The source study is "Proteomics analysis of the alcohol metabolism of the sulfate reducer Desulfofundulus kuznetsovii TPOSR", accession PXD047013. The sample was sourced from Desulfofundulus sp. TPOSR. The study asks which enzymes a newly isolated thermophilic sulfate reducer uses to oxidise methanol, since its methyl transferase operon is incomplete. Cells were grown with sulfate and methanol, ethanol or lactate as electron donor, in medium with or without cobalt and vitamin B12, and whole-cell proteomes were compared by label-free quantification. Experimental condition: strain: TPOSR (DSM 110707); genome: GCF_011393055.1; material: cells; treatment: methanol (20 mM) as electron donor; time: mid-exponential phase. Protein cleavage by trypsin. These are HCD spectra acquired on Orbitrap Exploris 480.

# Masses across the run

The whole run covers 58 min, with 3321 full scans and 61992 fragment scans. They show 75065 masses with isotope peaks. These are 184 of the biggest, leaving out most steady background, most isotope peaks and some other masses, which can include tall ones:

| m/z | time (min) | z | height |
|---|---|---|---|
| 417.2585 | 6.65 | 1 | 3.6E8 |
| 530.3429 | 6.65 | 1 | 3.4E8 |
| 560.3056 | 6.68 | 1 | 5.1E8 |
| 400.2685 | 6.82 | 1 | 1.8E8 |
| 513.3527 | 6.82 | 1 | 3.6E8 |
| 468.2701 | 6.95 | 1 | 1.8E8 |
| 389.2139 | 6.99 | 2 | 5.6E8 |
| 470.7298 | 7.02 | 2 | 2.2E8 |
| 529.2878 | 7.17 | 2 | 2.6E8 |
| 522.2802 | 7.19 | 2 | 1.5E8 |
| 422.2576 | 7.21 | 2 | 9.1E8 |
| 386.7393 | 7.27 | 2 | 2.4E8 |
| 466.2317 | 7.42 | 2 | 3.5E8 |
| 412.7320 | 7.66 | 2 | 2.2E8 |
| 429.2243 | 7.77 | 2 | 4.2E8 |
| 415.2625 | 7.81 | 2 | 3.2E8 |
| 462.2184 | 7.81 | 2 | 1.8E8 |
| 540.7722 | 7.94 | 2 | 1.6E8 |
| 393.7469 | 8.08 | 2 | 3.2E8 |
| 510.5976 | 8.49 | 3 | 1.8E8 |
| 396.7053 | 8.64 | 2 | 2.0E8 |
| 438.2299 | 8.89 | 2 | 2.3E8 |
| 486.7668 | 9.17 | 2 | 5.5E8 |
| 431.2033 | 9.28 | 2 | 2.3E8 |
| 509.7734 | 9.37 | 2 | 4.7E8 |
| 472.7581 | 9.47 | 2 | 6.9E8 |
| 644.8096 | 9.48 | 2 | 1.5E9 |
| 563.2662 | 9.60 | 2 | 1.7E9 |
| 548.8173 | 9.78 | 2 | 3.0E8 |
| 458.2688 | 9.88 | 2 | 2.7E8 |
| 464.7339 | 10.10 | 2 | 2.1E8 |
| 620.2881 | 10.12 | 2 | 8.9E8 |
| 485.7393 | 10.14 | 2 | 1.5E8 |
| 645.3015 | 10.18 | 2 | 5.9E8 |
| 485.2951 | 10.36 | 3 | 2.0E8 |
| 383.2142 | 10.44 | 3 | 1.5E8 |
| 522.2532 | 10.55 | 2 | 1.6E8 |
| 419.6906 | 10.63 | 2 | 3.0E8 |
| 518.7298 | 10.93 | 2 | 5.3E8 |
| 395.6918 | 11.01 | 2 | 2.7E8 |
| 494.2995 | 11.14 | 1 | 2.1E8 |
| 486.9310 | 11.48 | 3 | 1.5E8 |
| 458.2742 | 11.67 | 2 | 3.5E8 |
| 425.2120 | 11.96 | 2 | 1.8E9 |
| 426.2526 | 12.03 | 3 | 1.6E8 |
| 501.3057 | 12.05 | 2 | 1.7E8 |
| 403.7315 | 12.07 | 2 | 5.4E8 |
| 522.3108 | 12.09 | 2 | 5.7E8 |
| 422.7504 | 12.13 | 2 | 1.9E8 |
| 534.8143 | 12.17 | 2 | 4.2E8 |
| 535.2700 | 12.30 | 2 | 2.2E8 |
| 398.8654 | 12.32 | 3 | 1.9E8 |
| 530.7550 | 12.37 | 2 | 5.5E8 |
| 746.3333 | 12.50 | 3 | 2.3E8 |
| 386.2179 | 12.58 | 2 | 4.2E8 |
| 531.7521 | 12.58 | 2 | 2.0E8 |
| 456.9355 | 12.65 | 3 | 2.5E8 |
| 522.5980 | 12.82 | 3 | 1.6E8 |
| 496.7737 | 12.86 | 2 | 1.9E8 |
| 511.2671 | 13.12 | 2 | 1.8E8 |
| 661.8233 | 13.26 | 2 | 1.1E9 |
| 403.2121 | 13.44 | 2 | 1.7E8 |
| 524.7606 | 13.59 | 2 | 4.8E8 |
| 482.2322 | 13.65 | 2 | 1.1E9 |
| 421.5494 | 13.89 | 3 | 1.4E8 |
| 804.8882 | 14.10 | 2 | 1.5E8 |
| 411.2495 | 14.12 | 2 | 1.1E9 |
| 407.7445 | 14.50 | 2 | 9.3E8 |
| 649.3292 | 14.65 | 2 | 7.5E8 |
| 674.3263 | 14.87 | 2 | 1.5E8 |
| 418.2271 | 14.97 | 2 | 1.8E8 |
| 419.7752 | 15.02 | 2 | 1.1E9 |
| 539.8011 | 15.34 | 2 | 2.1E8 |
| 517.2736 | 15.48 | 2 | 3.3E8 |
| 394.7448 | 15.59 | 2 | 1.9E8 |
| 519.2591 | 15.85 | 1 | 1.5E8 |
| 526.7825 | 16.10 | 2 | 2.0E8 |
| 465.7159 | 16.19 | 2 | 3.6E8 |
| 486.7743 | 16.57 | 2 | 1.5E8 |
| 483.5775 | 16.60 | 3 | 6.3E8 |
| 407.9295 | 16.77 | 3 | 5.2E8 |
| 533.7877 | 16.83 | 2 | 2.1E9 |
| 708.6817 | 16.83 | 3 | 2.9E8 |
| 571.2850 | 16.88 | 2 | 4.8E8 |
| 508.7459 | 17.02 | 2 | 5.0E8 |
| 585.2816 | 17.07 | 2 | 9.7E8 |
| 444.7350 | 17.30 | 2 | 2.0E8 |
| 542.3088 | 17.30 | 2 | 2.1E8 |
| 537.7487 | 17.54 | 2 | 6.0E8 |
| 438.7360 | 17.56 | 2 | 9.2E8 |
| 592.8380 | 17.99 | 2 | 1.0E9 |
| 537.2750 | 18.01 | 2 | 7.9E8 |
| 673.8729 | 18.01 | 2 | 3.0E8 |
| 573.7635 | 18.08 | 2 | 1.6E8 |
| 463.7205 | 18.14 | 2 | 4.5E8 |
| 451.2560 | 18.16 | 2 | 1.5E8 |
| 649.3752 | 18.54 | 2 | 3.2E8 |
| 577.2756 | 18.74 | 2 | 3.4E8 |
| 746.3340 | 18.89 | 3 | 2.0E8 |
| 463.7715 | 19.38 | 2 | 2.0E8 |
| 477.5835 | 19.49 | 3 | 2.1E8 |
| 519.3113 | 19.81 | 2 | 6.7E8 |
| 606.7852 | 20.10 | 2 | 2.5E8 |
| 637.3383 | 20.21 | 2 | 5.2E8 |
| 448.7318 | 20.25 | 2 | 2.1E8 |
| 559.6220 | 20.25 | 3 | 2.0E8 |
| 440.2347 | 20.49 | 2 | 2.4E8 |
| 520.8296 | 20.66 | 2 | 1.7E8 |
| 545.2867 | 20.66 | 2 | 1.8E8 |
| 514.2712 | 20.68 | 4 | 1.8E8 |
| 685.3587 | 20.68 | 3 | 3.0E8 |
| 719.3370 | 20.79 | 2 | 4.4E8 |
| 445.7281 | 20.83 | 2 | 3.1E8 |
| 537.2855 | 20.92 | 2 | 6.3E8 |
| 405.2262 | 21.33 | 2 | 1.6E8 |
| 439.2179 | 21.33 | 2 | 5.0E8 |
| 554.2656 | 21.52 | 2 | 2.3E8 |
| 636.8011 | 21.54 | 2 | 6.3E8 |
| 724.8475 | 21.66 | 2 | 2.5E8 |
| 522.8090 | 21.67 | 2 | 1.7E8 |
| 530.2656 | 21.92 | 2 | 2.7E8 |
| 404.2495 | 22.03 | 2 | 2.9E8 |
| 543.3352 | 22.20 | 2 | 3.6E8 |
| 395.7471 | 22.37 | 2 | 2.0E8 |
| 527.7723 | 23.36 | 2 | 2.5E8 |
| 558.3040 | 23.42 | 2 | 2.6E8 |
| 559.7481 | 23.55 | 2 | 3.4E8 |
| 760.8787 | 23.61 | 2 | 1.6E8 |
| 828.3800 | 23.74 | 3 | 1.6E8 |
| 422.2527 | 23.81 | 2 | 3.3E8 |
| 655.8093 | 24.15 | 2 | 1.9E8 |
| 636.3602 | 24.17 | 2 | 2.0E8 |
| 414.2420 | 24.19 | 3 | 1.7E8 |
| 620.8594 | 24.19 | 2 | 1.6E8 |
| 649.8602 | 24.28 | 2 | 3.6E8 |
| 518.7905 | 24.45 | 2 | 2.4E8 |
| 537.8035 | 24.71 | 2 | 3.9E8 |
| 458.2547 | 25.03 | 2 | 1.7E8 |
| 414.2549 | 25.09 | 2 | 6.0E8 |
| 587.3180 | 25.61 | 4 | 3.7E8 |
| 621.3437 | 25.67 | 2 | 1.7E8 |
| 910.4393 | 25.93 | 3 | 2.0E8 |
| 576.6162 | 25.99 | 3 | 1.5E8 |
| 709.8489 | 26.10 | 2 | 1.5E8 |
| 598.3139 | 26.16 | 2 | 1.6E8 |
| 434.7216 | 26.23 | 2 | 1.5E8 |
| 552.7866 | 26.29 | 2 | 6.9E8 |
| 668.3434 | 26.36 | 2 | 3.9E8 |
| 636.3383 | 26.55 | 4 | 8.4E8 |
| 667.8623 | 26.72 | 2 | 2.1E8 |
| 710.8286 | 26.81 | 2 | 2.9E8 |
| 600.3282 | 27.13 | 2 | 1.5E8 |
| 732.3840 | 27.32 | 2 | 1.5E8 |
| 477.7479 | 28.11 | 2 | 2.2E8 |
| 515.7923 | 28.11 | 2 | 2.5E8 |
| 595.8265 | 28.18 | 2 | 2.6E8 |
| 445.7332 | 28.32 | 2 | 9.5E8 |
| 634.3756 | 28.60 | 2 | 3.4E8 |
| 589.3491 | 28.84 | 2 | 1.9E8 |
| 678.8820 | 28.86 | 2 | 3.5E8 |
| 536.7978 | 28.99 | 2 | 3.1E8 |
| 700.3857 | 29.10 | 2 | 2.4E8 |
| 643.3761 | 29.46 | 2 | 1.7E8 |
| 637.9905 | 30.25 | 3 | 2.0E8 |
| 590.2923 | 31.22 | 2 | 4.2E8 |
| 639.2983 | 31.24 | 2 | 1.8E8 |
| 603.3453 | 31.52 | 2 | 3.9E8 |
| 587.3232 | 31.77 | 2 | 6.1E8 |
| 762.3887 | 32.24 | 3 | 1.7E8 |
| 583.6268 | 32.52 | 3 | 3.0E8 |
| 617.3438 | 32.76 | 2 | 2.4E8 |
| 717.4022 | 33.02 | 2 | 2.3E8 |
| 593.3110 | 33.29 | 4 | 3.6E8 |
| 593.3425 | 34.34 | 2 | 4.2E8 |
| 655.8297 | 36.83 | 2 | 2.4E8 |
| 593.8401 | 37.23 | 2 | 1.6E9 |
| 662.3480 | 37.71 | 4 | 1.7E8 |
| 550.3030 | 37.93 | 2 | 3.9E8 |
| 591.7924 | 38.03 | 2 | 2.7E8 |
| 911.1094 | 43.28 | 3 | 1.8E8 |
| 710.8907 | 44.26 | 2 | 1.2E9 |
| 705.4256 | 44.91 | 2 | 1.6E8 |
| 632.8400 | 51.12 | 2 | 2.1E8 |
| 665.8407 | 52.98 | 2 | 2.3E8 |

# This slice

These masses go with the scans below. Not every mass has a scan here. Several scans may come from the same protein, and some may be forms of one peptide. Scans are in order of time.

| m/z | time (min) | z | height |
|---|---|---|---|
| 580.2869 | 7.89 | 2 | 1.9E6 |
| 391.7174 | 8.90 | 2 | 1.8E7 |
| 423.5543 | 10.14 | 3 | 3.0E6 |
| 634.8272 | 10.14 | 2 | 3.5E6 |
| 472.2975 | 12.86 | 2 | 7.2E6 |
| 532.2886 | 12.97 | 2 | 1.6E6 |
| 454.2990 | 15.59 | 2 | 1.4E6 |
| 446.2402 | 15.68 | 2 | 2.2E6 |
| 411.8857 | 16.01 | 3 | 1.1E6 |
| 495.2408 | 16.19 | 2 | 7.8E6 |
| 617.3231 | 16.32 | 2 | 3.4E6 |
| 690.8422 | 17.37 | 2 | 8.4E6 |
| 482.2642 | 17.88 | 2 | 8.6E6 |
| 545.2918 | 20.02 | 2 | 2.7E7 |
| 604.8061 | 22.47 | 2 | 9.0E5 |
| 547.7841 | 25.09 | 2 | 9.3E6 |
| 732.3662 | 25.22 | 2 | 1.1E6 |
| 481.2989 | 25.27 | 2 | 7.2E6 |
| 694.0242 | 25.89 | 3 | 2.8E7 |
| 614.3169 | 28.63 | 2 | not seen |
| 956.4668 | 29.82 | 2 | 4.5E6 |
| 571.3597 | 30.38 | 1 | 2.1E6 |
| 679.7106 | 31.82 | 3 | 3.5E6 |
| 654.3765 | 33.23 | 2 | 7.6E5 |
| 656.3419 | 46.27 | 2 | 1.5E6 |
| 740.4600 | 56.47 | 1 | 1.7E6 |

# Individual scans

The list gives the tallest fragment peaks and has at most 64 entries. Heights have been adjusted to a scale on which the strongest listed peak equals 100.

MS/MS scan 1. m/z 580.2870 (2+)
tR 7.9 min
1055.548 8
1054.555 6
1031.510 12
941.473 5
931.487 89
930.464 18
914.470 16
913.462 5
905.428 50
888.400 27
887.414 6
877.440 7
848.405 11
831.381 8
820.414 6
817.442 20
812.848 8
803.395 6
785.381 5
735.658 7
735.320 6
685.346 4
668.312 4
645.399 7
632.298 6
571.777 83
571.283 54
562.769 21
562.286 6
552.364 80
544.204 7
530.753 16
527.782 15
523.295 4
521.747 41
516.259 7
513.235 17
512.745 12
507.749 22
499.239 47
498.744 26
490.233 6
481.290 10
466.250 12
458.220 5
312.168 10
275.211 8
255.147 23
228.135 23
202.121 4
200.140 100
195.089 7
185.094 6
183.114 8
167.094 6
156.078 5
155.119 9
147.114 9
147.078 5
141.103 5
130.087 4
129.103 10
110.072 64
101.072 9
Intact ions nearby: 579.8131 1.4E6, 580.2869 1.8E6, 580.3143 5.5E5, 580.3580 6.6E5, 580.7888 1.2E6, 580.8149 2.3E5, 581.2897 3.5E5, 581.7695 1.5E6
Match: QTGGRGQYGHV - 0.99
What each peak is:
| m/z | ion |
|---|---|
| 255.15 | y2 |
| 312.17 | y3 |
| 930.46 | y9 |
| 1031.51 | y10 |
| 516.26 | y10(2+) |
| 685.35 | b7 |
| 848.41 | b8 |
| 905.43 | b9 |
| 521.75 | b10(2+) |
| 507.75 | y10-17(2+) |
| 668.31 | b7-17 |
| 831.38 | b8-17 |
| 887.41 | b9-18 |
| 888.40 | b9-17 |
| 512.75 | b10-18(2+) |
| 513.24 | b10-17(2+) |
| 101.07 | a1 |
| 202.12 | a2 |
| 820.41 | a8 |
| 571.28 | prec-18(2+) |
| 571.78 | prec-17(2+) |
| 167.09 | int(GH-28) |
| 195.09 | int(GH) |
| 110.07 | immonium H |

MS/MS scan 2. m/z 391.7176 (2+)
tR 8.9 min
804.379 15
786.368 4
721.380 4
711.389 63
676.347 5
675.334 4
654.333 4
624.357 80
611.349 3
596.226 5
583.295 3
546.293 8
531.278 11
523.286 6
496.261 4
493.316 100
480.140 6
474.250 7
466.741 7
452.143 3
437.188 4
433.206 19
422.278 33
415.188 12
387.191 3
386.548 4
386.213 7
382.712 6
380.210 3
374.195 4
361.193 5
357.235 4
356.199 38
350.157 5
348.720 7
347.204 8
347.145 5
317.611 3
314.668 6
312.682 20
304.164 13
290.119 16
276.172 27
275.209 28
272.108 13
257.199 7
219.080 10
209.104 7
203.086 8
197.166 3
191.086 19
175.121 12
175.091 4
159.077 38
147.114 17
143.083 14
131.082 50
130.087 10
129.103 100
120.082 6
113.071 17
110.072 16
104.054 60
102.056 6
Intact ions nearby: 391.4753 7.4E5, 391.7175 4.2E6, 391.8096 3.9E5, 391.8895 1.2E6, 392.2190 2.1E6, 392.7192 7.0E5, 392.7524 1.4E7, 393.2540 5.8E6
Match: ASMAFKK - 0.99
What each peak is:
| m/z | ion |
|---|---|
| 147.11 | y1 |
| 275.21 | y2 |
| 422.28 | y3 |
| 493.32 | y4 |
| 624.36 | y5 |
| 312.68 | y5(2+) |
| 711.39 | y6 |
| 356.20 | y6(2+) |
| 159.08 | b2 |
| 290.12 | b3 |
| 129.10 | y1-18 |
| 130.09 | y1-17 |
| 257.20 | y2-18 |
| 272.11 | b3-18 |
| 131.08 | a2 |
| 382.71 | prec-18(2+) |
| 175.09 | int(MA-28) |
| 191.09 | int(SM-28) |
| 203.09 | int(MA) |
| 219.08 | int(SM) |
| 276.17 | int(FK) |
| 350.16 | int(MAF) |
| 437.19 | int(SMAF) |
| 104.05 | immonium M |
| 120.08 | immonium F |

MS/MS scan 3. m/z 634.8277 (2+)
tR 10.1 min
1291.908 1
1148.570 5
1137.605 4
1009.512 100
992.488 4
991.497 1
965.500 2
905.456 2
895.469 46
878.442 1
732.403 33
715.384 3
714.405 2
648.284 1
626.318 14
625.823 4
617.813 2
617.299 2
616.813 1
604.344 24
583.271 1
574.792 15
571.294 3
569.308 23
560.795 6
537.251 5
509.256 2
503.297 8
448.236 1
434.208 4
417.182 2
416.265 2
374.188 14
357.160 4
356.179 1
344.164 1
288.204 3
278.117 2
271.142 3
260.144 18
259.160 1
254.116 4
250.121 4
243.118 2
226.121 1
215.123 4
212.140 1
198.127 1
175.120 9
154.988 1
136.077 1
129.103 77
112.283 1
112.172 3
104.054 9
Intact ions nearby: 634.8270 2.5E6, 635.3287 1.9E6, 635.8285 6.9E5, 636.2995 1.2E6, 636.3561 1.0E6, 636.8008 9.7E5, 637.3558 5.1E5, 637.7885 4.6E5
Match: MKNYQTSQIR - 0.99
What each peak is:
| m/z | ion |
|---|---|
| 175.12 | y1 |
| 288.20 | y2 |
| 416.27 | y3 |
| 503.30 | y4 |
| 604.34 | y5 |
| 732.40 | y6 |
| 895.47 | y7 |
| 448.24 | y7(2+) |
| 1009.51 | y8 |
| 1137.61 | y9 |
| 569.31 | y9(2+) |
| 260.14 | b2 |
| 374.19 | b3 |
| 537.25 | b4 |
| 715.38 | y6-17 |
| 878.44 | y7-17 |
| 991.50 | y8-18 |
| 992.49 | y8-17 |
| 560.80 | y9-17(2+) |
| 243.12 | b2-17 |
| 356.18 | b3-18 |
| 357.16 | b3-17 |
| 648.28 | b5-17 |
| 509.26 | a4 |
| 625.82 | prec-18(2+) |
| 626.32 | prec-17(2+) |
| 250.12 | int(NY-28) |
| 278.12 | int(NY) |
| 104.05 | immonium M |
| 136.08 | immonium Y |

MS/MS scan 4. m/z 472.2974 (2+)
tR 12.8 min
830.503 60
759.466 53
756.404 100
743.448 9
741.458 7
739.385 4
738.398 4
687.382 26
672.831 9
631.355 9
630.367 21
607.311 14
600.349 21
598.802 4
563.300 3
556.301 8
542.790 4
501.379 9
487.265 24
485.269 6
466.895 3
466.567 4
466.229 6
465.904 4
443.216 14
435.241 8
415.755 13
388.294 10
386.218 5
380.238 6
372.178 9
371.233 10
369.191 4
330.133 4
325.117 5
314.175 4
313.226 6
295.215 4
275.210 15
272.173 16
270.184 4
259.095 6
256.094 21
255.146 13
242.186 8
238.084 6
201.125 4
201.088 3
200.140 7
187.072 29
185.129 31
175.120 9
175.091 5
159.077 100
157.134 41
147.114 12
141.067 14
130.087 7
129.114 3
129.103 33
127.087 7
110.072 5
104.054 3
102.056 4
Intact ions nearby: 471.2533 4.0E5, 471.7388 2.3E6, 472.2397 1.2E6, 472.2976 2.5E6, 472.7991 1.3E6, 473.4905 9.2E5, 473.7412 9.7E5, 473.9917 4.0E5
Match: LAEEIIKK - 0.99
What each peak is:
| m/z | ion |
|---|---|
| 147.11 | y1 |
| 275.21 | y2 |
| 388.29 | y3 |
| 501.38 | y4 |
| 759.47 | y6 |
| 380.24 | y6(2+) |
| 830.50 | y7 |
| 415.76 | y7(2+) |
| 185.13 | b2 |
| 314.18 | b3 |
| 443.22 | b4 |
| 556.30 | b5 |
| 129.10 | y1-18 |
| 130.09 | y1-17 |
| 741.46 | y6-18 |
| 371.23 | y6-18(2+) |
| 157.13 | a2 |
| 330.13 | int(AEE) |
| 372.18 | int(EEI) |
| 102.06 | immonium E |

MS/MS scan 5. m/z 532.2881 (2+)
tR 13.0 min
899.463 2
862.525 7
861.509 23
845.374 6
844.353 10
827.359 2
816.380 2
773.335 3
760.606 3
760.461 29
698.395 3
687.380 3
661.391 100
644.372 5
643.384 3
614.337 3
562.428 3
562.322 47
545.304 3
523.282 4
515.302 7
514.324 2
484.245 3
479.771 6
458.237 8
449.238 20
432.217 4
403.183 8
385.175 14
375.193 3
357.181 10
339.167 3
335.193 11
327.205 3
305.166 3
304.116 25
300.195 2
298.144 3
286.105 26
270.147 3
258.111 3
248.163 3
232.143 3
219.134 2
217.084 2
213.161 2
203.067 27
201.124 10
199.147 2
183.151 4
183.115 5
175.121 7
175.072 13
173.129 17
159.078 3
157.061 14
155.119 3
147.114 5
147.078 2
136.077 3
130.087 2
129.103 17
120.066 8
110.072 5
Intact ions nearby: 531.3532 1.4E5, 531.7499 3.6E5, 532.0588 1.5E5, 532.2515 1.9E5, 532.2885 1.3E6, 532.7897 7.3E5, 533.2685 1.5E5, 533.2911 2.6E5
Match: SDTVVLNSTK - 0.99
What each peak is:
| m/z | ion |
|---|---|
| 147.11 | y1 |
| 248.16 | y2 |
| 335.19 | y3 |
| 449.24 | y4 |
| 562.32 | y5 |
| 661.39 | y6 |
| 760.46 | y7 |
| 861.51 | y8 |
| 203.07 | b2 |
| 304.12 | b3 |
| 403.18 | b4 |
| 129.10 | y1-18 |
| 130.09 | y1-17 |
| 643.38 | y6-18 |
| 644.37 | y6-17 |
| 479.77 | y9-18(2+) |
| 286.11 | b3-18 |
| 385.18 | b4-18 |
| 484.25 | b5-18 |
| 175.07 | a2 |
| 523.28 | prec-18(2+) |
| 173.13 | int(TV-28) |
| 183.12 | int(TV-18) |
| 199.15 | int(VV) |
| 201.12 | int(TV) |
| 213.16 | int(VL) |
| 217.08 | int(DT) |
| 300.20 | int(TVV) |
| 327.21 | int(VLN) |

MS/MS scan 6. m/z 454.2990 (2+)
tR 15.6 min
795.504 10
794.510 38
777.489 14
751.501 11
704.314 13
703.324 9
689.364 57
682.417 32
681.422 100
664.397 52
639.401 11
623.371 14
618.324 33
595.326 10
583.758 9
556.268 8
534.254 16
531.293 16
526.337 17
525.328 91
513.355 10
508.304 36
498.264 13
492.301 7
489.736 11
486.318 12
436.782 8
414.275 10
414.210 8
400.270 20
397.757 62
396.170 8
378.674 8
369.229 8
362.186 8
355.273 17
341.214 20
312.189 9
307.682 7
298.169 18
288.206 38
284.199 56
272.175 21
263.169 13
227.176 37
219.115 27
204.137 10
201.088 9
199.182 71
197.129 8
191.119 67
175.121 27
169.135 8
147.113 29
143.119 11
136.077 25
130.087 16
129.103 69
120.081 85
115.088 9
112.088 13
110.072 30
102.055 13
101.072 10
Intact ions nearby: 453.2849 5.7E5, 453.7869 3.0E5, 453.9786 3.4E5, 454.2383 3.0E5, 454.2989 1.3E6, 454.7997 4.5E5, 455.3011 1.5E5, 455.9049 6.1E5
Match: ILGVPRPR - 0.95
What each peak is:
| m/z | ion |
|---|---|
| 175.12 | y1 |
| 272.18 | y2 |
| 525.33 | y4 |
| 263.17 | y4(2+) |
| 681.42 | y6 |
| 341.21 | y6(2+) |
| 794.51 | y7 |
| 397.76 | y7(2+) |
| 227.18 | b2 |
| 284.20 | b3 |
| 508.30 | y4-17 |
| 664.40 | y6-17 |
| 777.49 | y7-17 |
| 199.18 | a2 |
| 169.14 | int(VP-28) |
| 197.13 | int(VP) |
| 112.09 | immonium R-17 |

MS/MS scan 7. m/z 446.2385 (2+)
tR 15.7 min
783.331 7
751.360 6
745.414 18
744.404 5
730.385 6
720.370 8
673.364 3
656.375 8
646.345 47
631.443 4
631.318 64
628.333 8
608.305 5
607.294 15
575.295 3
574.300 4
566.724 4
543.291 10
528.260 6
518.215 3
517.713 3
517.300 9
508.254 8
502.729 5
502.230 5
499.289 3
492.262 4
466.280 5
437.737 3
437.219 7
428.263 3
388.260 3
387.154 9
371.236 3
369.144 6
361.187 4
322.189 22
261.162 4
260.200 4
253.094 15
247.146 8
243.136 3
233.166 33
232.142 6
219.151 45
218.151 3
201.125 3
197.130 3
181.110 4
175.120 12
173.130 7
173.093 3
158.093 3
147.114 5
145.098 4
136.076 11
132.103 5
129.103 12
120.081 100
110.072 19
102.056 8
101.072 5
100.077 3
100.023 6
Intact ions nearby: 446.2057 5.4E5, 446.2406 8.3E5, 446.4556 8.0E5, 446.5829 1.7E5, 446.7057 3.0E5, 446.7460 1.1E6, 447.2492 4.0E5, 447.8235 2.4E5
Match: FIGNVEGR - 0.90
What each peak is:
| m/z | ion |
|---|---|
| 175.12 | y1 |
| 232.14 | y2 |
| 361.19 | y3 |
| 574.30 | y5 |
| 631.32 | y6 |
| 744.40 | y7 |
| 261.16 | b2 |
| 158.09 | y1-17 |
| 233.17 | a2 |
| 102.06 | immonium E |
| 120.08 | immonium F |

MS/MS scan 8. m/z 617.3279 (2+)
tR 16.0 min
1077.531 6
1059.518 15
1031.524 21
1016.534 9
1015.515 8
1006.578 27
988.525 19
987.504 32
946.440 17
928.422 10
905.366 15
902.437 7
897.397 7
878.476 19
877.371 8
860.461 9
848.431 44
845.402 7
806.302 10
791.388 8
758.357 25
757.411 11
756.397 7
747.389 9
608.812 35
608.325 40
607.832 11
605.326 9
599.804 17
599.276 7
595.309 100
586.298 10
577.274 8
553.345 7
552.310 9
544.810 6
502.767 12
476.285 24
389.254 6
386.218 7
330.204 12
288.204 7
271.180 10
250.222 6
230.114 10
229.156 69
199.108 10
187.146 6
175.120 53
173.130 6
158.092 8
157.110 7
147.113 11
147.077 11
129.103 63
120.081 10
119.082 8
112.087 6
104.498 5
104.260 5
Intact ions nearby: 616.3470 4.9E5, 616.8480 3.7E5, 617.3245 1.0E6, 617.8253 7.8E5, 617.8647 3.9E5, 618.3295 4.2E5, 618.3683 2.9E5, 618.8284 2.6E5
Match: TQRGWESTLR - 0.90
What each peak is:
| m/z | ion |
|---|---|
| 175.12 | y1 |
| 288.20 | y2 |
| 389.25 | y3 |
| 476.29 | y4 |
| 605.33 | y5 |
| 848.43 | y7 |
| 502.77 | y8(2+) |
| 230.11 | b2 |
| 386.22 | b3 |
| 758.36 | b6 |
| 845.40 | b7 |
| 946.44 | b8 |
| 1059.52 | b9 |
| 157.11 | y1-18 |
| 158.09 | y1-17 |
| 271.18 | y2-17 |
| 987.50 | y8-17 |
| 928.42 | b8-18 |
| 1031.52 | a9 |
| 608.33 | prec-18(2+) |
| 608.81 | prec-17(2+) |
| 112.09 | immonium R-17 |

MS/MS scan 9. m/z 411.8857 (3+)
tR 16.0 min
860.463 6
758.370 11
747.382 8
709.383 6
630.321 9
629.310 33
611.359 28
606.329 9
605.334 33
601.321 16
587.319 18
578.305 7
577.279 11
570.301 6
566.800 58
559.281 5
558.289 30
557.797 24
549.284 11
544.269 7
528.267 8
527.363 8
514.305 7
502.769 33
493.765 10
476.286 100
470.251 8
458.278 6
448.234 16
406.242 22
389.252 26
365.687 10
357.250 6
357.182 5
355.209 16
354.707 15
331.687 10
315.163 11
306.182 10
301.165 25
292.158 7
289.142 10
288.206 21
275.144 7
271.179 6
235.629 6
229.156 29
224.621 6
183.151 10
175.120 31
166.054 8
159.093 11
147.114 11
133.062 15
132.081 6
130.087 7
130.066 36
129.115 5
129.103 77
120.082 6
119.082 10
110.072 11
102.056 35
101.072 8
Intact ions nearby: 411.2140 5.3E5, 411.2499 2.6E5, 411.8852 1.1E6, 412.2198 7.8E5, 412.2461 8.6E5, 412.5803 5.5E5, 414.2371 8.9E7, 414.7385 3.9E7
Same neutral mass as scan 8, in a different charge state and at about the same time. Recurring here: that scan's b6, y1, y2, y3, y4, y5 and y8(2+).
Match: TQRGWESTLR - 0.99
What each peak is:
| m/z | ion |
|---|---|
| 175.12 | y1 |
| 288.21 | y2 |
| 389.25 | y3 |
| 476.29 | y4 |
| 605.33 | y5 |
| 502.77 | y8(2+) |
| 566.80 | y9(2+) |
| 629.31 | b5 |
| 315.16 | b5(2+) |
| 758.37 | b6 |
| 271.18 | y2-17 |
| 458.28 | y4-18 |
| 587.32 | y5-18 |
| 493.77 | y8-18(2+) |
| 557.80 | y9-18(2+) |
| 558.29 | y9-17(2+) |
| 601.32 | a5 |
| 528.27 | int(QRGW) |
| 101.07 | immonium Q |
| 102.06 | immonium E |
| 129.12 | immonium R |
| 159.09 | immonium W |

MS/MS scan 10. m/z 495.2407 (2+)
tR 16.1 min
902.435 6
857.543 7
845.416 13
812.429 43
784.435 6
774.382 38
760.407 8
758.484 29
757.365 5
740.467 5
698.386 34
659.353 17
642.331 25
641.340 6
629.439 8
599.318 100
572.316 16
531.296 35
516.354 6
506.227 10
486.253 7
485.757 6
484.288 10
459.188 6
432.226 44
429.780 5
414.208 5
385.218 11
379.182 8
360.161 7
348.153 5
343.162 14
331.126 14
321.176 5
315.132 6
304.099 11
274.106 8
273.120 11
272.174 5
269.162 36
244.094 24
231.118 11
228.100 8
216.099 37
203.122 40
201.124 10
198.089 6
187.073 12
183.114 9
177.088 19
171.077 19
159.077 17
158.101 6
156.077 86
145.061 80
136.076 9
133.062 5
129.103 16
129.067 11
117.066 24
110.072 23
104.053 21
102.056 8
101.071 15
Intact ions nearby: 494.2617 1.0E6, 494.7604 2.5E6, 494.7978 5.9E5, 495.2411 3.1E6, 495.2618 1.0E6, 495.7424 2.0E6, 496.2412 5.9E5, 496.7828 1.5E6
Match: SGADQVYLH - 0.99
What each peak is:
| m/z | ion |
|---|---|
| 156.08 | y1 |
| 269.16 | y2 |
| 432.23 | y3 |
| 531.30 | y4 |
| 659.35 | y5 |
| 774.38 | y6 |
| 845.42 | y7 |
| 902.44 | y8 |
| 145.06 | b2 |
| 216.10 | b3 |
| 331.13 | b4 |
| 459.19 | b5 |
| 642.33 | y5-17 |
| 379.18 | y6-17(2+) |
| 414.21 | y7-18(2+) |
| 198.09 | b3-18 |
| 117.07 | a2 |
| 129.07 | int(GA) |
| 159.08 | int(AD-28) |
| 187.07 | int(AD) |
| 244.09 | int(DQ) |
| 315.13 | int(ADQ) |
| 343.16 | int(DQV) |
| 506.23 | int(DQVY) |
| 101.07 | immonium Q |
| 110.07 | immonium H |
| 136.08 | immonium Y |

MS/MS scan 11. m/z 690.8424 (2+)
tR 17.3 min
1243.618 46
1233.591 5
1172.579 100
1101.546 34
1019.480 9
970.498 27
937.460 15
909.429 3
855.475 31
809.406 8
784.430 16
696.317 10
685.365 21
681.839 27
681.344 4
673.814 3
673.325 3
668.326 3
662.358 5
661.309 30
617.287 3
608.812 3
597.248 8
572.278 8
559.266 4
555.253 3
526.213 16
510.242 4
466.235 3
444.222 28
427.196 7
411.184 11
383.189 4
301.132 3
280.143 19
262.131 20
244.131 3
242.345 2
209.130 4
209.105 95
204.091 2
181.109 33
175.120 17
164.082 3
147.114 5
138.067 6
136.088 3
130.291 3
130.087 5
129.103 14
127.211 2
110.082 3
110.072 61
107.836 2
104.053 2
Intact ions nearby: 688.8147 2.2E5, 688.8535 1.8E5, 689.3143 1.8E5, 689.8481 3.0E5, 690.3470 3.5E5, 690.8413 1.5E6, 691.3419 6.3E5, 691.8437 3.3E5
Match: HAAMDAVLQPGDR - 0.99
What each peak is:
| m/z | ion |
|---|---|
| 175.12 | y1 |
| 444.22 | y4 |
| 572.28 | y5 |
| 685.37 | y6 |
| 784.43 | y7 |
| 855.48 | y8 |
| 970.50 | y9 |
| 1101.55 | y10 |
| 1172.58 | y11 |
| 1243.62 | y12 |
| 209.11 | b2 |
| 280.14 | b3 |
| 411.18 | b4 |
| 526.21 | b5 |
| 597.25 | b6 |
| 696.32 | b7 |
| 809.41 | b8 |
| 937.46 | b9 |
| 427.20 | y4-17 |
| 555.25 | y5-17 |
| 262.13 | b3-18 |
| 181.11 | a2 |
| 383.19 | a4 |
| 668.33 | a7 |
| 681.84 | prec-18(2+) |
| 104.05 | immonium M |
| 110.07 | immonium H |

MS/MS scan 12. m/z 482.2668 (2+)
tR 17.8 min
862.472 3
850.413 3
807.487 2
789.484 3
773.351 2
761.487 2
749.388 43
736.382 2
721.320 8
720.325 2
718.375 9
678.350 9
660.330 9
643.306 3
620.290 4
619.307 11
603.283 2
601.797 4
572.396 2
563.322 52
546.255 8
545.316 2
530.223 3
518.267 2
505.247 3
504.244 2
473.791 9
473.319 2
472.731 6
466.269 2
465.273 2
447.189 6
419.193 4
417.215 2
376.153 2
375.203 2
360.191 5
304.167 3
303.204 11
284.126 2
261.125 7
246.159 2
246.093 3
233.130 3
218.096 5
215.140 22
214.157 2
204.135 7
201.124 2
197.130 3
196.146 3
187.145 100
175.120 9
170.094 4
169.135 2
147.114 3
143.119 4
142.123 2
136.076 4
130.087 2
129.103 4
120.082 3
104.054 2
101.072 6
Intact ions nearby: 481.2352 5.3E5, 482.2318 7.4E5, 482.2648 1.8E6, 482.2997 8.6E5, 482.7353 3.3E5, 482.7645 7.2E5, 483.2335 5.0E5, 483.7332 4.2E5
Match: TLADPYVGK - 0.90
What each peak is:
| m/z | ion |
|---|---|
| 147.11 | y1 |
| 204.14 | y2 |
| 303.20 | y3 |
| 466.27 | y4 |
| 563.32 | y5 |
| 678.35 | y6 |
| 749.39 | y7 |
| 862.47 | y8 |
| 215.14 | b2 |
| 129.10 | y1-18 |
| 130.09 | y1-17 |
| 197.13 | b2-18 |
| 643.31 | b6-18 |
| 187.15 | a2 |
| 233.13 | int(PY-28) |
| 261.13 | int(PY) |
| 284.13 | int(ADP) |
| 360.19 | int(PYV) |
| 376.15 | int(DPY) |
| 417.22 | int(PYVG) |
| 447.19 | int(ADPY) |
| 136.08 | immonium Y |

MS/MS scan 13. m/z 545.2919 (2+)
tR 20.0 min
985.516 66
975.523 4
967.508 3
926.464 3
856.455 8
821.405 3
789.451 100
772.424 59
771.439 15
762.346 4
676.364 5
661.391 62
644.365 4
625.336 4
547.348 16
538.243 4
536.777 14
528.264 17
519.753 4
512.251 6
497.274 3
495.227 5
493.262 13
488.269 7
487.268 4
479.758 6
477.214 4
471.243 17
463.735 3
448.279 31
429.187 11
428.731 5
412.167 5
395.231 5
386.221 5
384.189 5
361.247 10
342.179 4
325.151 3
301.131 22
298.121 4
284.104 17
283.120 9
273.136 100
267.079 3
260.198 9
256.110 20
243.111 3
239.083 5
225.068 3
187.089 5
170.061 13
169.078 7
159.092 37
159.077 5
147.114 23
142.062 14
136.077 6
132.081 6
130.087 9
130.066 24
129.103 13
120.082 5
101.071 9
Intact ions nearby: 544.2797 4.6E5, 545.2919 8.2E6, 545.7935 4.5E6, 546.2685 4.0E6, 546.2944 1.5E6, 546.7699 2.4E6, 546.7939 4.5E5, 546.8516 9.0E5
Match: NWQNVSTIK - 0.99
What each peak is:
| m/z | ion |
|---|---|
| 147.11 | y1 |
| 260.20 | y2 |
| 361.25 | y3 |
| 448.28 | y4 |
| 547.35 | y5 |
| 661.39 | y6 |
| 789.45 | y7 |
| 395.23 | y7(2+) |
| 975.52 | y8 |
| 488.27 | y8(2+) |
| 301.13 | b2 |
| 429.19 | b3 |
| 129.10 | y1-18 |
| 130.09 | y1-17 |
| 644.37 | y6-17 |
| 771.44 | y7-18 |
| 772.42 | y7-17 |
| 386.22 | y7-18(2+) |
| 479.76 | y8-17(2+) |
| 283.12 | b2-18 |
| 284.10 | b2-17 |
| 412.17 | b3-17 |
| 273.14 | a2 |
| 536.78 | prec-17(2+) |
| 243.11 | int(QN) |
| 342.18 | int(QNV) |
| 101.07 | immonium Q |
| 159.09 | immonium W |

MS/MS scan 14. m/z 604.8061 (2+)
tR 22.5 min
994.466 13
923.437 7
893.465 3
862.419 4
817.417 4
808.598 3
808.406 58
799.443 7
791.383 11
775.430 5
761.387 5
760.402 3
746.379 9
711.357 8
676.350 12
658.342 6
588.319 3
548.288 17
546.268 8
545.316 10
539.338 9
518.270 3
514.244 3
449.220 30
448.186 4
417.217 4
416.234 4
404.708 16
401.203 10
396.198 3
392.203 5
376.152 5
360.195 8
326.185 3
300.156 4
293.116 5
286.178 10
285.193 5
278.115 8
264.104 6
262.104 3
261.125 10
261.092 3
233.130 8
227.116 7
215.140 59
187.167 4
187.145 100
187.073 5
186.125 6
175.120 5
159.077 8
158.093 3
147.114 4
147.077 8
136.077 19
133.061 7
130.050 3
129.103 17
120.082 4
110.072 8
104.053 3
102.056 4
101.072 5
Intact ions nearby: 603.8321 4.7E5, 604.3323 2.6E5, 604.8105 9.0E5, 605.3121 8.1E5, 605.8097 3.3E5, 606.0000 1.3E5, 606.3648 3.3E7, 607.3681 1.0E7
Compared with scan 12, the neutral mass is about 245.08 Da heavier. The peaks in common include scan 12's b2. Shifted by that mass: that scan's y1 to 392.20 (y3 here), y2 to 449.22 (y4 here), y3 to 548.29 (y5 here), y4 to 711.36 (y6 here), y5 to 808.41 (y7 here).
Match: TLADPYVGKMN - 0.99
What each peak is:
| m/z | ion |
|---|---|
| 133.06 | y1 |
| 264.10 | y2 |
| 392.20 | y3 |
| 449.22 | y4 |
| 548.29 | y5 |
| 711.36 | y6 |
| 808.41 | y7 |
| 404.71 | y7(2+) |
| 923.44 | y8 |
| 994.47 | y9 |
| 215.14 | b2 |
| 286.18 | b3 |
| 401.20 | b4 |
| 760.40 | b7 |
| 817.42 | b8 |
| 791.38 | y7-17 |
| 396.20 | y7-17(2+) |
| 187.15 | a2 |
| 159.08 | int(AD-28) |
| 186.13 | int(GK) |
| 187.07 | int(AD) |
| 233.13 | int(PY-28) |
| 261.13 | int(PY) |
| 285.19 | int(VGK) |
| 300.16 | int(LAD) |
| 360.20 | int(PYV) |
| 376.15 | int(DPY) |
| 416.23 | int(VGKM) |
| 417.22 | int(PYVG) |
| 676.35 | int(PYVGKM) |
| 104.05 | immonium M |
| 136.08 | immonium Y |

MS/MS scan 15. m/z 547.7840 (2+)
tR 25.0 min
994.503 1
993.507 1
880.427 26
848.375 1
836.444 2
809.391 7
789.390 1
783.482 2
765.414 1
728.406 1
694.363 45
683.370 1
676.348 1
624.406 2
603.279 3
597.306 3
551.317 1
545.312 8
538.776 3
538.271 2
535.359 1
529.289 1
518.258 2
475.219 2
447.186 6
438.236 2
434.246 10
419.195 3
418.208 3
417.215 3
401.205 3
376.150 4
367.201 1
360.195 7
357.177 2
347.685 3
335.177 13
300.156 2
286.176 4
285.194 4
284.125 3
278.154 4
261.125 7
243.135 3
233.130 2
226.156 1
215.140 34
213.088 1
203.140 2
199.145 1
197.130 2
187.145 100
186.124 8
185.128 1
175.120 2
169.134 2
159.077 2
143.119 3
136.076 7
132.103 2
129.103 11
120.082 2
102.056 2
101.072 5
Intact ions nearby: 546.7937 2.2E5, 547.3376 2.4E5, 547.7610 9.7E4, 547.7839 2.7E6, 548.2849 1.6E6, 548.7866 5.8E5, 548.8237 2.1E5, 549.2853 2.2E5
Compared with scan 14, the neutral mass is about 114.04 Da lighter. The peaks in common include that scan's b2, b3 and b4. Shifted by that mass: that scan's y3 to 278.15 (y2 here), y4 to 335.18 (y3 here), y5 to 434.25 (y4 here), y6 to 597.31 (y5 here), y7 to 694.36 (y6 here).
Match: TLADPYVGKM - 0.99
What each peak is:
| m/z | ion |
|---|---|
| 278.15 | y2 |
| 335.18 | y3 |
| 434.25 | y4 |
| 597.31 | y5 |
| 694.36 | y6 |
| 347.69 | y6(2+) |
| 809.39 | y7 |
| 880.43 | y8 |
| 993.51 | y9 |
| 215.14 | b2 |
| 286.18 | b3 |
| 401.21 | b4 |
| 261.13 | y2-17 |
| 417.22 | y4-17 |
| 197.13 | b2-18 |
| 187.15 | a2 |
| 538.78 | prec-18(2+) |
| 185.13 | int(LA) |
| 186.12 | int(GK) |
| 213.09 | int(DP) |
| 284.13 | int(ADP) |
| 285.19 | int(VGK) |
| 300.16 | int(LAD) |
| 360.20 | int(PYV) |
| 376.15 | int(DPY) |
| 475.22 | int(DPYV) |
| 545.31 | int(PYVGK) |
| 136.08 | immonium Y |
| 994.50 | y9 13C |

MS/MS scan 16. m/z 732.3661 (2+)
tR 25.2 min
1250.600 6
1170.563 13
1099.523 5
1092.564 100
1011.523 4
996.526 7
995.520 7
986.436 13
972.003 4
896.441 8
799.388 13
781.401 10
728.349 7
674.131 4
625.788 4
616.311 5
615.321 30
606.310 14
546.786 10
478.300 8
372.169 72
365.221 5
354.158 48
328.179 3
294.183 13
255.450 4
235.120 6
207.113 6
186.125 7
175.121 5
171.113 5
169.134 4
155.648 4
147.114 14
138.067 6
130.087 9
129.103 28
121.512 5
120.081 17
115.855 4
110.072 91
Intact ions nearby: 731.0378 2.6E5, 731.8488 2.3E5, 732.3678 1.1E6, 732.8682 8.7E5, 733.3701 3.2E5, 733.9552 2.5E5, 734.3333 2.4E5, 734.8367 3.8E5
Match: SFHPVDSSELAFK - 0.99
What each peak is:
| m/z | ion |
|---|---|
| 147.11 | y1 |
| 294.18 | y2 |
| 365.22 | y3 |
| 478.30 | y4 |
| 781.40 | y7 |
| 896.44 | y8 |
| 995.52 | y9 |
| 1092.56 | y10 |
| 546.79 | y10(2+) |
| 615.32 | y11(2+) |
| 372.17 | b3 |
| 986.44 | b9 |
| 1099.52 | b10 |
| 1170.56 | b11 |
| 129.10 | y1-18 |
| 130.09 | y1-17 |
| 606.31 | y11-18(2+) |
| 354.16 | b3-18 |
| 207.11 | a2 |
| 235.12 | int(HP) |
| 110.07 | immonium H |
| 120.08 | immonium F |
| 996.53 | y9 13C |

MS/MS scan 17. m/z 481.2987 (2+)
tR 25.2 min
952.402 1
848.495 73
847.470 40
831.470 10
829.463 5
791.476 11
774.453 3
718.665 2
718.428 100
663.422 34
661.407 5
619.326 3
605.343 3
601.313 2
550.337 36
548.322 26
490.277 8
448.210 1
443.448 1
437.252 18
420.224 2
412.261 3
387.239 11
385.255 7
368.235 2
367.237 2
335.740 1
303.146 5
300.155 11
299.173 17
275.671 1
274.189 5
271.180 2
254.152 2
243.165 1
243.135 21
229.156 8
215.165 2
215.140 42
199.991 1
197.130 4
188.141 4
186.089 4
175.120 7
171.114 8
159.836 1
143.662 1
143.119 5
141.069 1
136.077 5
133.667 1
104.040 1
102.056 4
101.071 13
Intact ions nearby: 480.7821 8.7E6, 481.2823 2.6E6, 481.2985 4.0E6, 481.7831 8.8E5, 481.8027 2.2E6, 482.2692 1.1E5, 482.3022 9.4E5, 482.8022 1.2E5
Match: IGQILYVR - 0.99
What each peak is:
| m/z | ion |
|---|---|
| 175.12 | y1 |
| 274.19 | y2 |
| 437.25 | y3 |
| 550.34 | y4 |
| 275.67 | y4(2+) |
| 663.42 | y5 |
| 791.48 | y6 |
| 848.50 | y7 |
| 171.11 | b2 |
| 299.17 | b3 |
| 412.26 | b4 |
| 420.22 | y3-17 |
| 774.45 | y6-17 |
| 831.47 | y7-17 |
| 143.12 | a2 |
| 271.18 | a3 |
| 186.09 | int(GQ) |
| 101.07 | immonium Q |
| 136.08 | immonium Y |

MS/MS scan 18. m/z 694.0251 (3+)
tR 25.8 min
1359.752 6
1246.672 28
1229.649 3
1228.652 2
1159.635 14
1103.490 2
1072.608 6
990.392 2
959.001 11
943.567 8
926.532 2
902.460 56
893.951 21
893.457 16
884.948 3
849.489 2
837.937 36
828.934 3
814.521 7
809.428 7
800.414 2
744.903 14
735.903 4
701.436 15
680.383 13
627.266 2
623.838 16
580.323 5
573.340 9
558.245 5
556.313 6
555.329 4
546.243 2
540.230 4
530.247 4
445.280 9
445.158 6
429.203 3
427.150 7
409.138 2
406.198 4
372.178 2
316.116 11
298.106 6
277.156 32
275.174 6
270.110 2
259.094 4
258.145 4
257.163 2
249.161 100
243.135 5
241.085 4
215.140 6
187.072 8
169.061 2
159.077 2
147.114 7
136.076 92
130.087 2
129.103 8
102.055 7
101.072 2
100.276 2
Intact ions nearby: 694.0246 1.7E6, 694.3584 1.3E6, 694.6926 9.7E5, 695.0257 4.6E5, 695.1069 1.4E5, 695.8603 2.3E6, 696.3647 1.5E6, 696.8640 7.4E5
Match: YLEGEELSSEEIKQGLQK - 0.99
What each peak is:
| m/z | ion |
|---|---|
| 147.11 | y1 |
| 275.17 | y2 |
| 445.28 | y4 |
| 573.34 | y5 |
| 701.44 | y6 |
| 814.52 | y7 |
| 943.57 | y8 |
| 1072.61 | y9 |
| 1159.64 | y10 |
| 580.32 | y10(2+) |
| 1246.67 | y11 |
| 623.84 | y11(2+) |
| 1359.75 | y12 |
| 680.38 | y12(2+) |
| 744.90 | y13(2+) |
| 809.43 | y14(2+) |
| 837.94 | y15(2+) |
| 902.46 | y16(2+) |
| 959.00 | y17(2+) |
| 277.16 | b2 |
| 406.20 | b3 |
| 129.10 | y1-18 |
| 130.09 | y1-17 |
| 257.16 | y2-18 |
| 258.15 | y2-17 |
| 556.31 | y5-17 |
| 926.53 | y8-17 |
| 1228.65 | y11-18 |
| 1229.65 | y11-17 |
| 735.90 | y13-18(2+) |
| 800.41 | y14-18(2+) |
| 828.93 | y15-18(2+) |
| 893.46 | y16-18(2+) |
| 893.95 | y16-17(2+) |
| 249.16 | a2 |
| 159.08 | int(EG-28) |
| 169.06 | int(EG-18) |
| 187.07 | int(EG) |
| 215.14 | int(LE-28) |
| 241.09 | int(EE-18) |
| 243.14 | int(LE) |
| 259.09 | int(EE) |
| 298.11 | int(EGE-18) |
| 316.12 | int(EGE) |
| 372.18 | int(EEL) |
| 429.20 | int(LEGE) |
| 445.16 | int(EGEE) |
| 101.07 | immonium Q |
| 102.06 | immonium E |
| 136.08 | immonium Y |

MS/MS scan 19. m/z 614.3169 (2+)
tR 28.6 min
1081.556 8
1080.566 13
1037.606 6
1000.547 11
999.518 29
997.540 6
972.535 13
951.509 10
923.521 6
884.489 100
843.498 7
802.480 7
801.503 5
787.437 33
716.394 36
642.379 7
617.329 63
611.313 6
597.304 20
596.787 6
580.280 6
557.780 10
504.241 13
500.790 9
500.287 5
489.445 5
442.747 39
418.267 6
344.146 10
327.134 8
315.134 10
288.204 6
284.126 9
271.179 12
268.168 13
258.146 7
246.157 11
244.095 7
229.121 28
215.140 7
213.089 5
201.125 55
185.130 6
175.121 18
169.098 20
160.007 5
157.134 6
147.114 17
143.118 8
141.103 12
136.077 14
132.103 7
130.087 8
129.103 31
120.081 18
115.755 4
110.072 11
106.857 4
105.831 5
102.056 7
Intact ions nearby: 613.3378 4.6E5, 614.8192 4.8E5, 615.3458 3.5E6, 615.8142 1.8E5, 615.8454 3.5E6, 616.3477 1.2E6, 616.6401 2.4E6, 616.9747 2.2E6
Match: DLDPAVLEEAR - 0.99
What each peak is:
| m/z | ion |
|---|---|
| 175.12 | y1 |
| 246.16 | y2 |
| 504.24 | y4 |
| 617.33 | y5 |
| 716.39 | y6 |
| 787.44 | y7 |
| 884.49 | y8 |
| 442.75 | y8(2+) |
| 999.52 | y9 |
| 229.12 | b2 |
| 344.15 | b3 |
| 611.31 | b6 |
| 201.13 | a2 |
| 141.10 | int(PA-28) |
| 169.10 | int(PA) |
| 213.09 | int(DP) |
| 268.17 | int(PAV) |
| 284.13 | int(DPA) |
| 102.06 | immonium E |

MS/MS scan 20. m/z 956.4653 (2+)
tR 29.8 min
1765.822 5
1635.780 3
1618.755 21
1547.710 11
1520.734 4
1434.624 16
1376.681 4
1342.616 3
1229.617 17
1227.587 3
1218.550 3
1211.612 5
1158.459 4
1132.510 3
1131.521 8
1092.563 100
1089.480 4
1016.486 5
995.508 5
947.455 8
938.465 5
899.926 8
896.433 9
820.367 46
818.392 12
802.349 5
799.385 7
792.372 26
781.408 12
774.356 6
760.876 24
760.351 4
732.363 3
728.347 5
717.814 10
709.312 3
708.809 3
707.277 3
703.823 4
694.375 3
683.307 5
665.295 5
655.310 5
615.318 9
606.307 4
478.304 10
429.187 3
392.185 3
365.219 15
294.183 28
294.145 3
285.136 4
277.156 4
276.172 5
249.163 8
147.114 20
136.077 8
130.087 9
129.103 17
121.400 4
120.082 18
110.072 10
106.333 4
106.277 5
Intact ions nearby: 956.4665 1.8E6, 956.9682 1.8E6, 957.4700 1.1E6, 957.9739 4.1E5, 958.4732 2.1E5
Relative to scan 16, the neutral mass is about 448.20 Da heavier. Recurring here: that scan's y2, y3, y4, y7, y8, y9, y10 and y11(2+). Shifted by that mass: scan 16's b3 to 820.37 (b7 here), b9 to 1434.62 (b13 here), b10 to 1547.71 (b14 here), b11 to 1618.76 (b15 here).
Match: LYDGSFHPVDSSELAFK - 0.99
What each peak is:
| m/z | ion |
|---|---|
| 147.11 | y1 |
| 294.18 | y2 |
| 365.22 | y3 |
| 478.30 | y4 |
| 694.38 | y6 |
| 781.41 | y7 |
| 896.43 | y8 |
| 995.51 | y9 |
| 1092.56 | y10 |
| 1229.62 | y11 |
| 615.32 | y11(2+) |
| 1376.68 | y12 |
| 732.36 | y13(2+) |
| 1520.73 | y14 |
| 760.88 | y14(2+) |
| 1635.78 | y15 |
| 818.39 | y15(2+) |
| 899.93 | y16(2+) |
| 277.16 | b2 |
| 392.19 | b3 |
| 683.31 | b6 |
| 820.37 | b7 |
| 1016.49 | b9 |
| 1131.52 | b10 |
| 1218.55 | b11 |
| 1434.62 | b13 |
| 717.81 | b13(2+) |
| 1547.71 | b14 |
| 774.36 | b14(2+) |
| 1618.76 | b15 |
| 1765.82 | b16 |
| 129.10 | y1-18 |
| 130.09 | y1-17 |
| 276.17 | y2-18 |
| 1211.61 | y11-18 |
| 606.31 | y11-18(2+) |
| 665.30 | b6-18 |
| 802.35 | b7-18 |
| 708.81 | b13-18(2+) |
| 249.16 | a2 |
| 655.31 | a6 |
| 792.37 | a7 |
| 947.46 | prec-18(2+) |
| 285.14 | int(FH) |
| 429.19 | int(GSFH) |
| 110.07 | immonium H |
| 120.08 | immonium F |
| 136.08 | immonium Y |
| 709.31 | b13-18(2+) 13C |

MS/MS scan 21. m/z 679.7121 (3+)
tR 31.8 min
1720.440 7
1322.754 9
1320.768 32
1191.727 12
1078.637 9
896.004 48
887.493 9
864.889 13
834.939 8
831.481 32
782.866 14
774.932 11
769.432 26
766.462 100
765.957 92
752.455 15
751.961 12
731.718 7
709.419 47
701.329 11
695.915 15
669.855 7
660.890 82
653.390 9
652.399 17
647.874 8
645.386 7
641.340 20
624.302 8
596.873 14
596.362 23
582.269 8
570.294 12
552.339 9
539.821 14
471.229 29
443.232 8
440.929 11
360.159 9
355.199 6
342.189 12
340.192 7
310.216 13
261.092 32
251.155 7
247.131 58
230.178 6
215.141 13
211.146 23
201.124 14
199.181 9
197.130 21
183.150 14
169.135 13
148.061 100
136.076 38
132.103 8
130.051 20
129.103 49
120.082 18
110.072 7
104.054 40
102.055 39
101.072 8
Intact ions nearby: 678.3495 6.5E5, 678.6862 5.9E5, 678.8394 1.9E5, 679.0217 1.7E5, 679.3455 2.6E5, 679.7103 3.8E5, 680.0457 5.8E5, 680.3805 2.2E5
Match: KGQQQAKPVLLEPIMEVE - 0.99
What each peak is:
| m/z | ion |
|---|---|
| 148.06 | y1 |
| 247.13 | y2 |
| 570.29 | b5 |
| 641.34 | b6 |
| 769.43 | b7 |
| 1078.64 | b10 |
| 539.82 | b10(2+) |
| 1191.73 | b11 |
| 596.36 | b11(2+) |
| 1320.77 | b12 |
| 660.89 | b12(2+) |
| 709.42 | b13(2+) |
| 765.96 | b14(2+) |
| 831.48 | b15(2+) |
| 896.00 | b16(2+) |
| 130.05 | y1-18 |
| 624.30 | b6-17 |
| 887.49 | b16-17(2+) |
| 169.14 | int(PV-28) |
| 183.15 | int(PI-28) |
| 197.13 | int(PV) |
| 211.15 | int(PI) |
| 261.09 | int(ME) |
| 310.22 | int(PVL) |
| 342.19 | int(PIM) |
| 360.16 | int(MEV) |
| 471.23 | int(EPIM) |
| 552.34 | int(PVLLE) |
| 101.07 | immonium Q |
| 102.06 | immonium E |
| 104.05 | immonium M |
| 766.46 | b14(2+) 13C |

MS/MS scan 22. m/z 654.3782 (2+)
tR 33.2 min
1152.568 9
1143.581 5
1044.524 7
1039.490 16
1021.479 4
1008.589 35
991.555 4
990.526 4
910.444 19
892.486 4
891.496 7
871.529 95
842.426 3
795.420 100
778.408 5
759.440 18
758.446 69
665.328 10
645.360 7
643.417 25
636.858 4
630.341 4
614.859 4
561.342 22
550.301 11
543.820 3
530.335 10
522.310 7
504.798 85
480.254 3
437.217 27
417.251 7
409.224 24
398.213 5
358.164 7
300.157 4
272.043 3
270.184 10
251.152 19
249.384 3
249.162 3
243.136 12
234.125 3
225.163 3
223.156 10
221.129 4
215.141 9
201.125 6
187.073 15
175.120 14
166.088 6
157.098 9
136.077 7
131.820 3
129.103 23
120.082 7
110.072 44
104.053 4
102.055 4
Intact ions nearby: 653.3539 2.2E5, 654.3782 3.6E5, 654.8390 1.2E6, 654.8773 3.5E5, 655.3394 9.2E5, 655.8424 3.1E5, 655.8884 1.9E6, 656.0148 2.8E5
Match: GELHLDILLER - 0.90
What each peak is:
| m/z | ion |
|---|---|
| 175.12 | y1 |
| 417.25 | y3 |
| 530.34 | y4 |
| 643.42 | y5 |
| 758.45 | y6 |
| 871.53 | y7 |
| 1008.59 | y8 |
| 504.80 | y8(2+) |
| 561.34 | y9(2+) |
| 187.07 | b2 |
| 300.16 | b3 |
| 437.22 | b4 |
| 550.30 | b5 |
| 665.33 | b6 |
| 778.41 | b7 |
| 891.50 | b8 |
| 991.56 | y8-17 |
| 409.22 | a4 |
| 522.31 | a5 |
| 215.14 | int(EL-28) |
| 223.16 | int(LH-28) |
| 243.14 | int(EL) |
| 251.15 | int(LH) |
| 102.06 | immonium E |
| 110.07 | immonium H |

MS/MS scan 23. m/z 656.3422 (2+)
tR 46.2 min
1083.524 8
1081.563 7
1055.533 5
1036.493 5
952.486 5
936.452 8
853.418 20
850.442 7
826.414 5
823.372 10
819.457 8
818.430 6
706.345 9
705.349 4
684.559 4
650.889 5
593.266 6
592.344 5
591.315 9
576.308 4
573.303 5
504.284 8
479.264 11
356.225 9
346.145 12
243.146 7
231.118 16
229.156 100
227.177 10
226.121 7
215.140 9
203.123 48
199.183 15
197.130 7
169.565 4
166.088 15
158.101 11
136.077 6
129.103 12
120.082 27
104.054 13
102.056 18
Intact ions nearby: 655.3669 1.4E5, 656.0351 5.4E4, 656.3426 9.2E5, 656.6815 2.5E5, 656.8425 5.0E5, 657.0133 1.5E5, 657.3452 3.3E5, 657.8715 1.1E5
Match: MVDFSKDLFPL - 0.99
What each peak is:
| m/z | ion |
|---|---|
| 229.16 | y2 |
| 1081.56 | y9 |
| 231.12 | b2 |
| 346.15 | b3 |
| 823.37 | b7 |
| 936.45 | b8 |
| 1083.52 | b9 |
| 203.12 | a2 |
| 1055.53 | a9 |
| 504.28 | int(KDLF) |
| 104.05 | immonium M |
| 120.08 | immonium F |

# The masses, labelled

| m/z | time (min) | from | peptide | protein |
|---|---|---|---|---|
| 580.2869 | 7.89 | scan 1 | QTGGRGQYGHV | Elongation factor G (A0A1M6DGA6) |
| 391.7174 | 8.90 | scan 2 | ASMAFKK | Elongation factor G (A0A1M6DGA6) |
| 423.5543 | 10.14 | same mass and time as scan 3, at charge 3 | MKNYQTSQIR | Elongation factor G (A0A1M6DGA6) |
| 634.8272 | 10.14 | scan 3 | MKNYQTSQIR | Elongation factor G (A0A1M6DGA6) |
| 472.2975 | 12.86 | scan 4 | LAEEIIKK | Elongation factor G (A0A1M6DGA6) |
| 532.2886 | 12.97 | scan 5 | SDTVVLNSTK | Elongation factor G (A0A1M6DGA6) |
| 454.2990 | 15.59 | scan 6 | ILGVPRPR | plsX |
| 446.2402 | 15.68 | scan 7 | FIGNVEGR | plsX |
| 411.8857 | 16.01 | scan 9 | TQRGWESTLR | Starch/carbohydrate-binding module (Family 53) (A0A1M6HEF0) |
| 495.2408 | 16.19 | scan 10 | SGADQVYLH | Starch/carbohydrate-binding module (Family 53) (A0A1M6HEF0) |
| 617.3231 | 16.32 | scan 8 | TQRGWESTLR | Starch/carbohydrate-binding module (Family 53) (A0A1M6HEF0) |
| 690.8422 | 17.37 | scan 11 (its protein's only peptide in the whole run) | HAAMDAVLQPGDR | Sulfur carrier protein ThiS (Thiamine biosynthesis) (A0A1M6EA32) (rests on one peptide) |
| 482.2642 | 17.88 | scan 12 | TLADPYVGK | Elongation factor G (A0A1M6DGA6) |
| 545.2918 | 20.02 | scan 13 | NWQNVSTIK | Starch/carbohydrate-binding module (Family 53) (A0A1M6HEF0) |
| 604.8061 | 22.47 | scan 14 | TLADPYVGKMN | Elongation factor G (A0A1M6DGA6) |
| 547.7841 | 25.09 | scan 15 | TLADPYVGKM | Elongation factor G (A0A1M6DGA6) |
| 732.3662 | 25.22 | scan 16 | SFHPVDSSELAFK | Elongation factor G (A0A1M6DGA6) |
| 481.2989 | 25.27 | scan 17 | IGQILYVR | Elongation factor G (A0A1M6DGA6) |
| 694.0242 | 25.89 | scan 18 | YLEGEELSSEEIKQGLQK | Elongation factor G (A0A1M6DGA6) |
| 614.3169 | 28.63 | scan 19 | DLDPAVLEEAR | Nucleotidyltransferase (A0A1M6K8H8) |
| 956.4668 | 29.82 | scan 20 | LYDGSFHPVDSSELAFK | Elongation factor G (A0A1M6DGA6) |
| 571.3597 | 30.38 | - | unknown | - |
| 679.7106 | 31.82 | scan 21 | KGQQQAKPVLLEPIMEVE | Elongation factor G (A0A1M6DGA6) |
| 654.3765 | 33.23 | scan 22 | GELHLDILLER | Elongation factor G (A0A1M6DGA6) |
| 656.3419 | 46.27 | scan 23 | MVDFSKDLFPL | Nucleotidyltransferase (A0A1M6K8H8) |
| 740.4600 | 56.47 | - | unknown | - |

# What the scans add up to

- Scans 1, 2, 3, 4, 5, 12, 14, 15, 16, 17, 18, 20, 21 and 22: 14 peptides of Elongation factor G (SAMN02745219_00901, A0A1M6DGA6, Desulfofundulus thermosubterraneus). These scans cover residues 1-10, 225-242, 292-302, 313-322, 328-335, 430-440, 475-485, 541-557, 560-583 and 657-664 of its 673 residues.
- Scans 6 and 7: 2 peptides of Phosphate acyltransferase (plsX, A0A1M6ELE4, Desulfofundulus thermosubterraneus). These scans cover residues 164-171 and 202-209 of its 336 residues.
- Scans 8, 9, 10 and 13: 3 peptides of Starch/carbohydrate-binding module (Family 53) (SAMN02745219_01988, A0A1M6HEF0, Desulfofundulus thermosubterraneus). These scans cover residues 33-41, 49-57 and 61-70 of its 99 residues.
- Scans 19 and 23: 2 peptides of Nucleotidyltransferase (SAMN02745219_02818, A0A1M6K8H8, Desulfofundulus thermosubterraneus). These scans cover residues 188-198 and 541-551 of its 822 residues.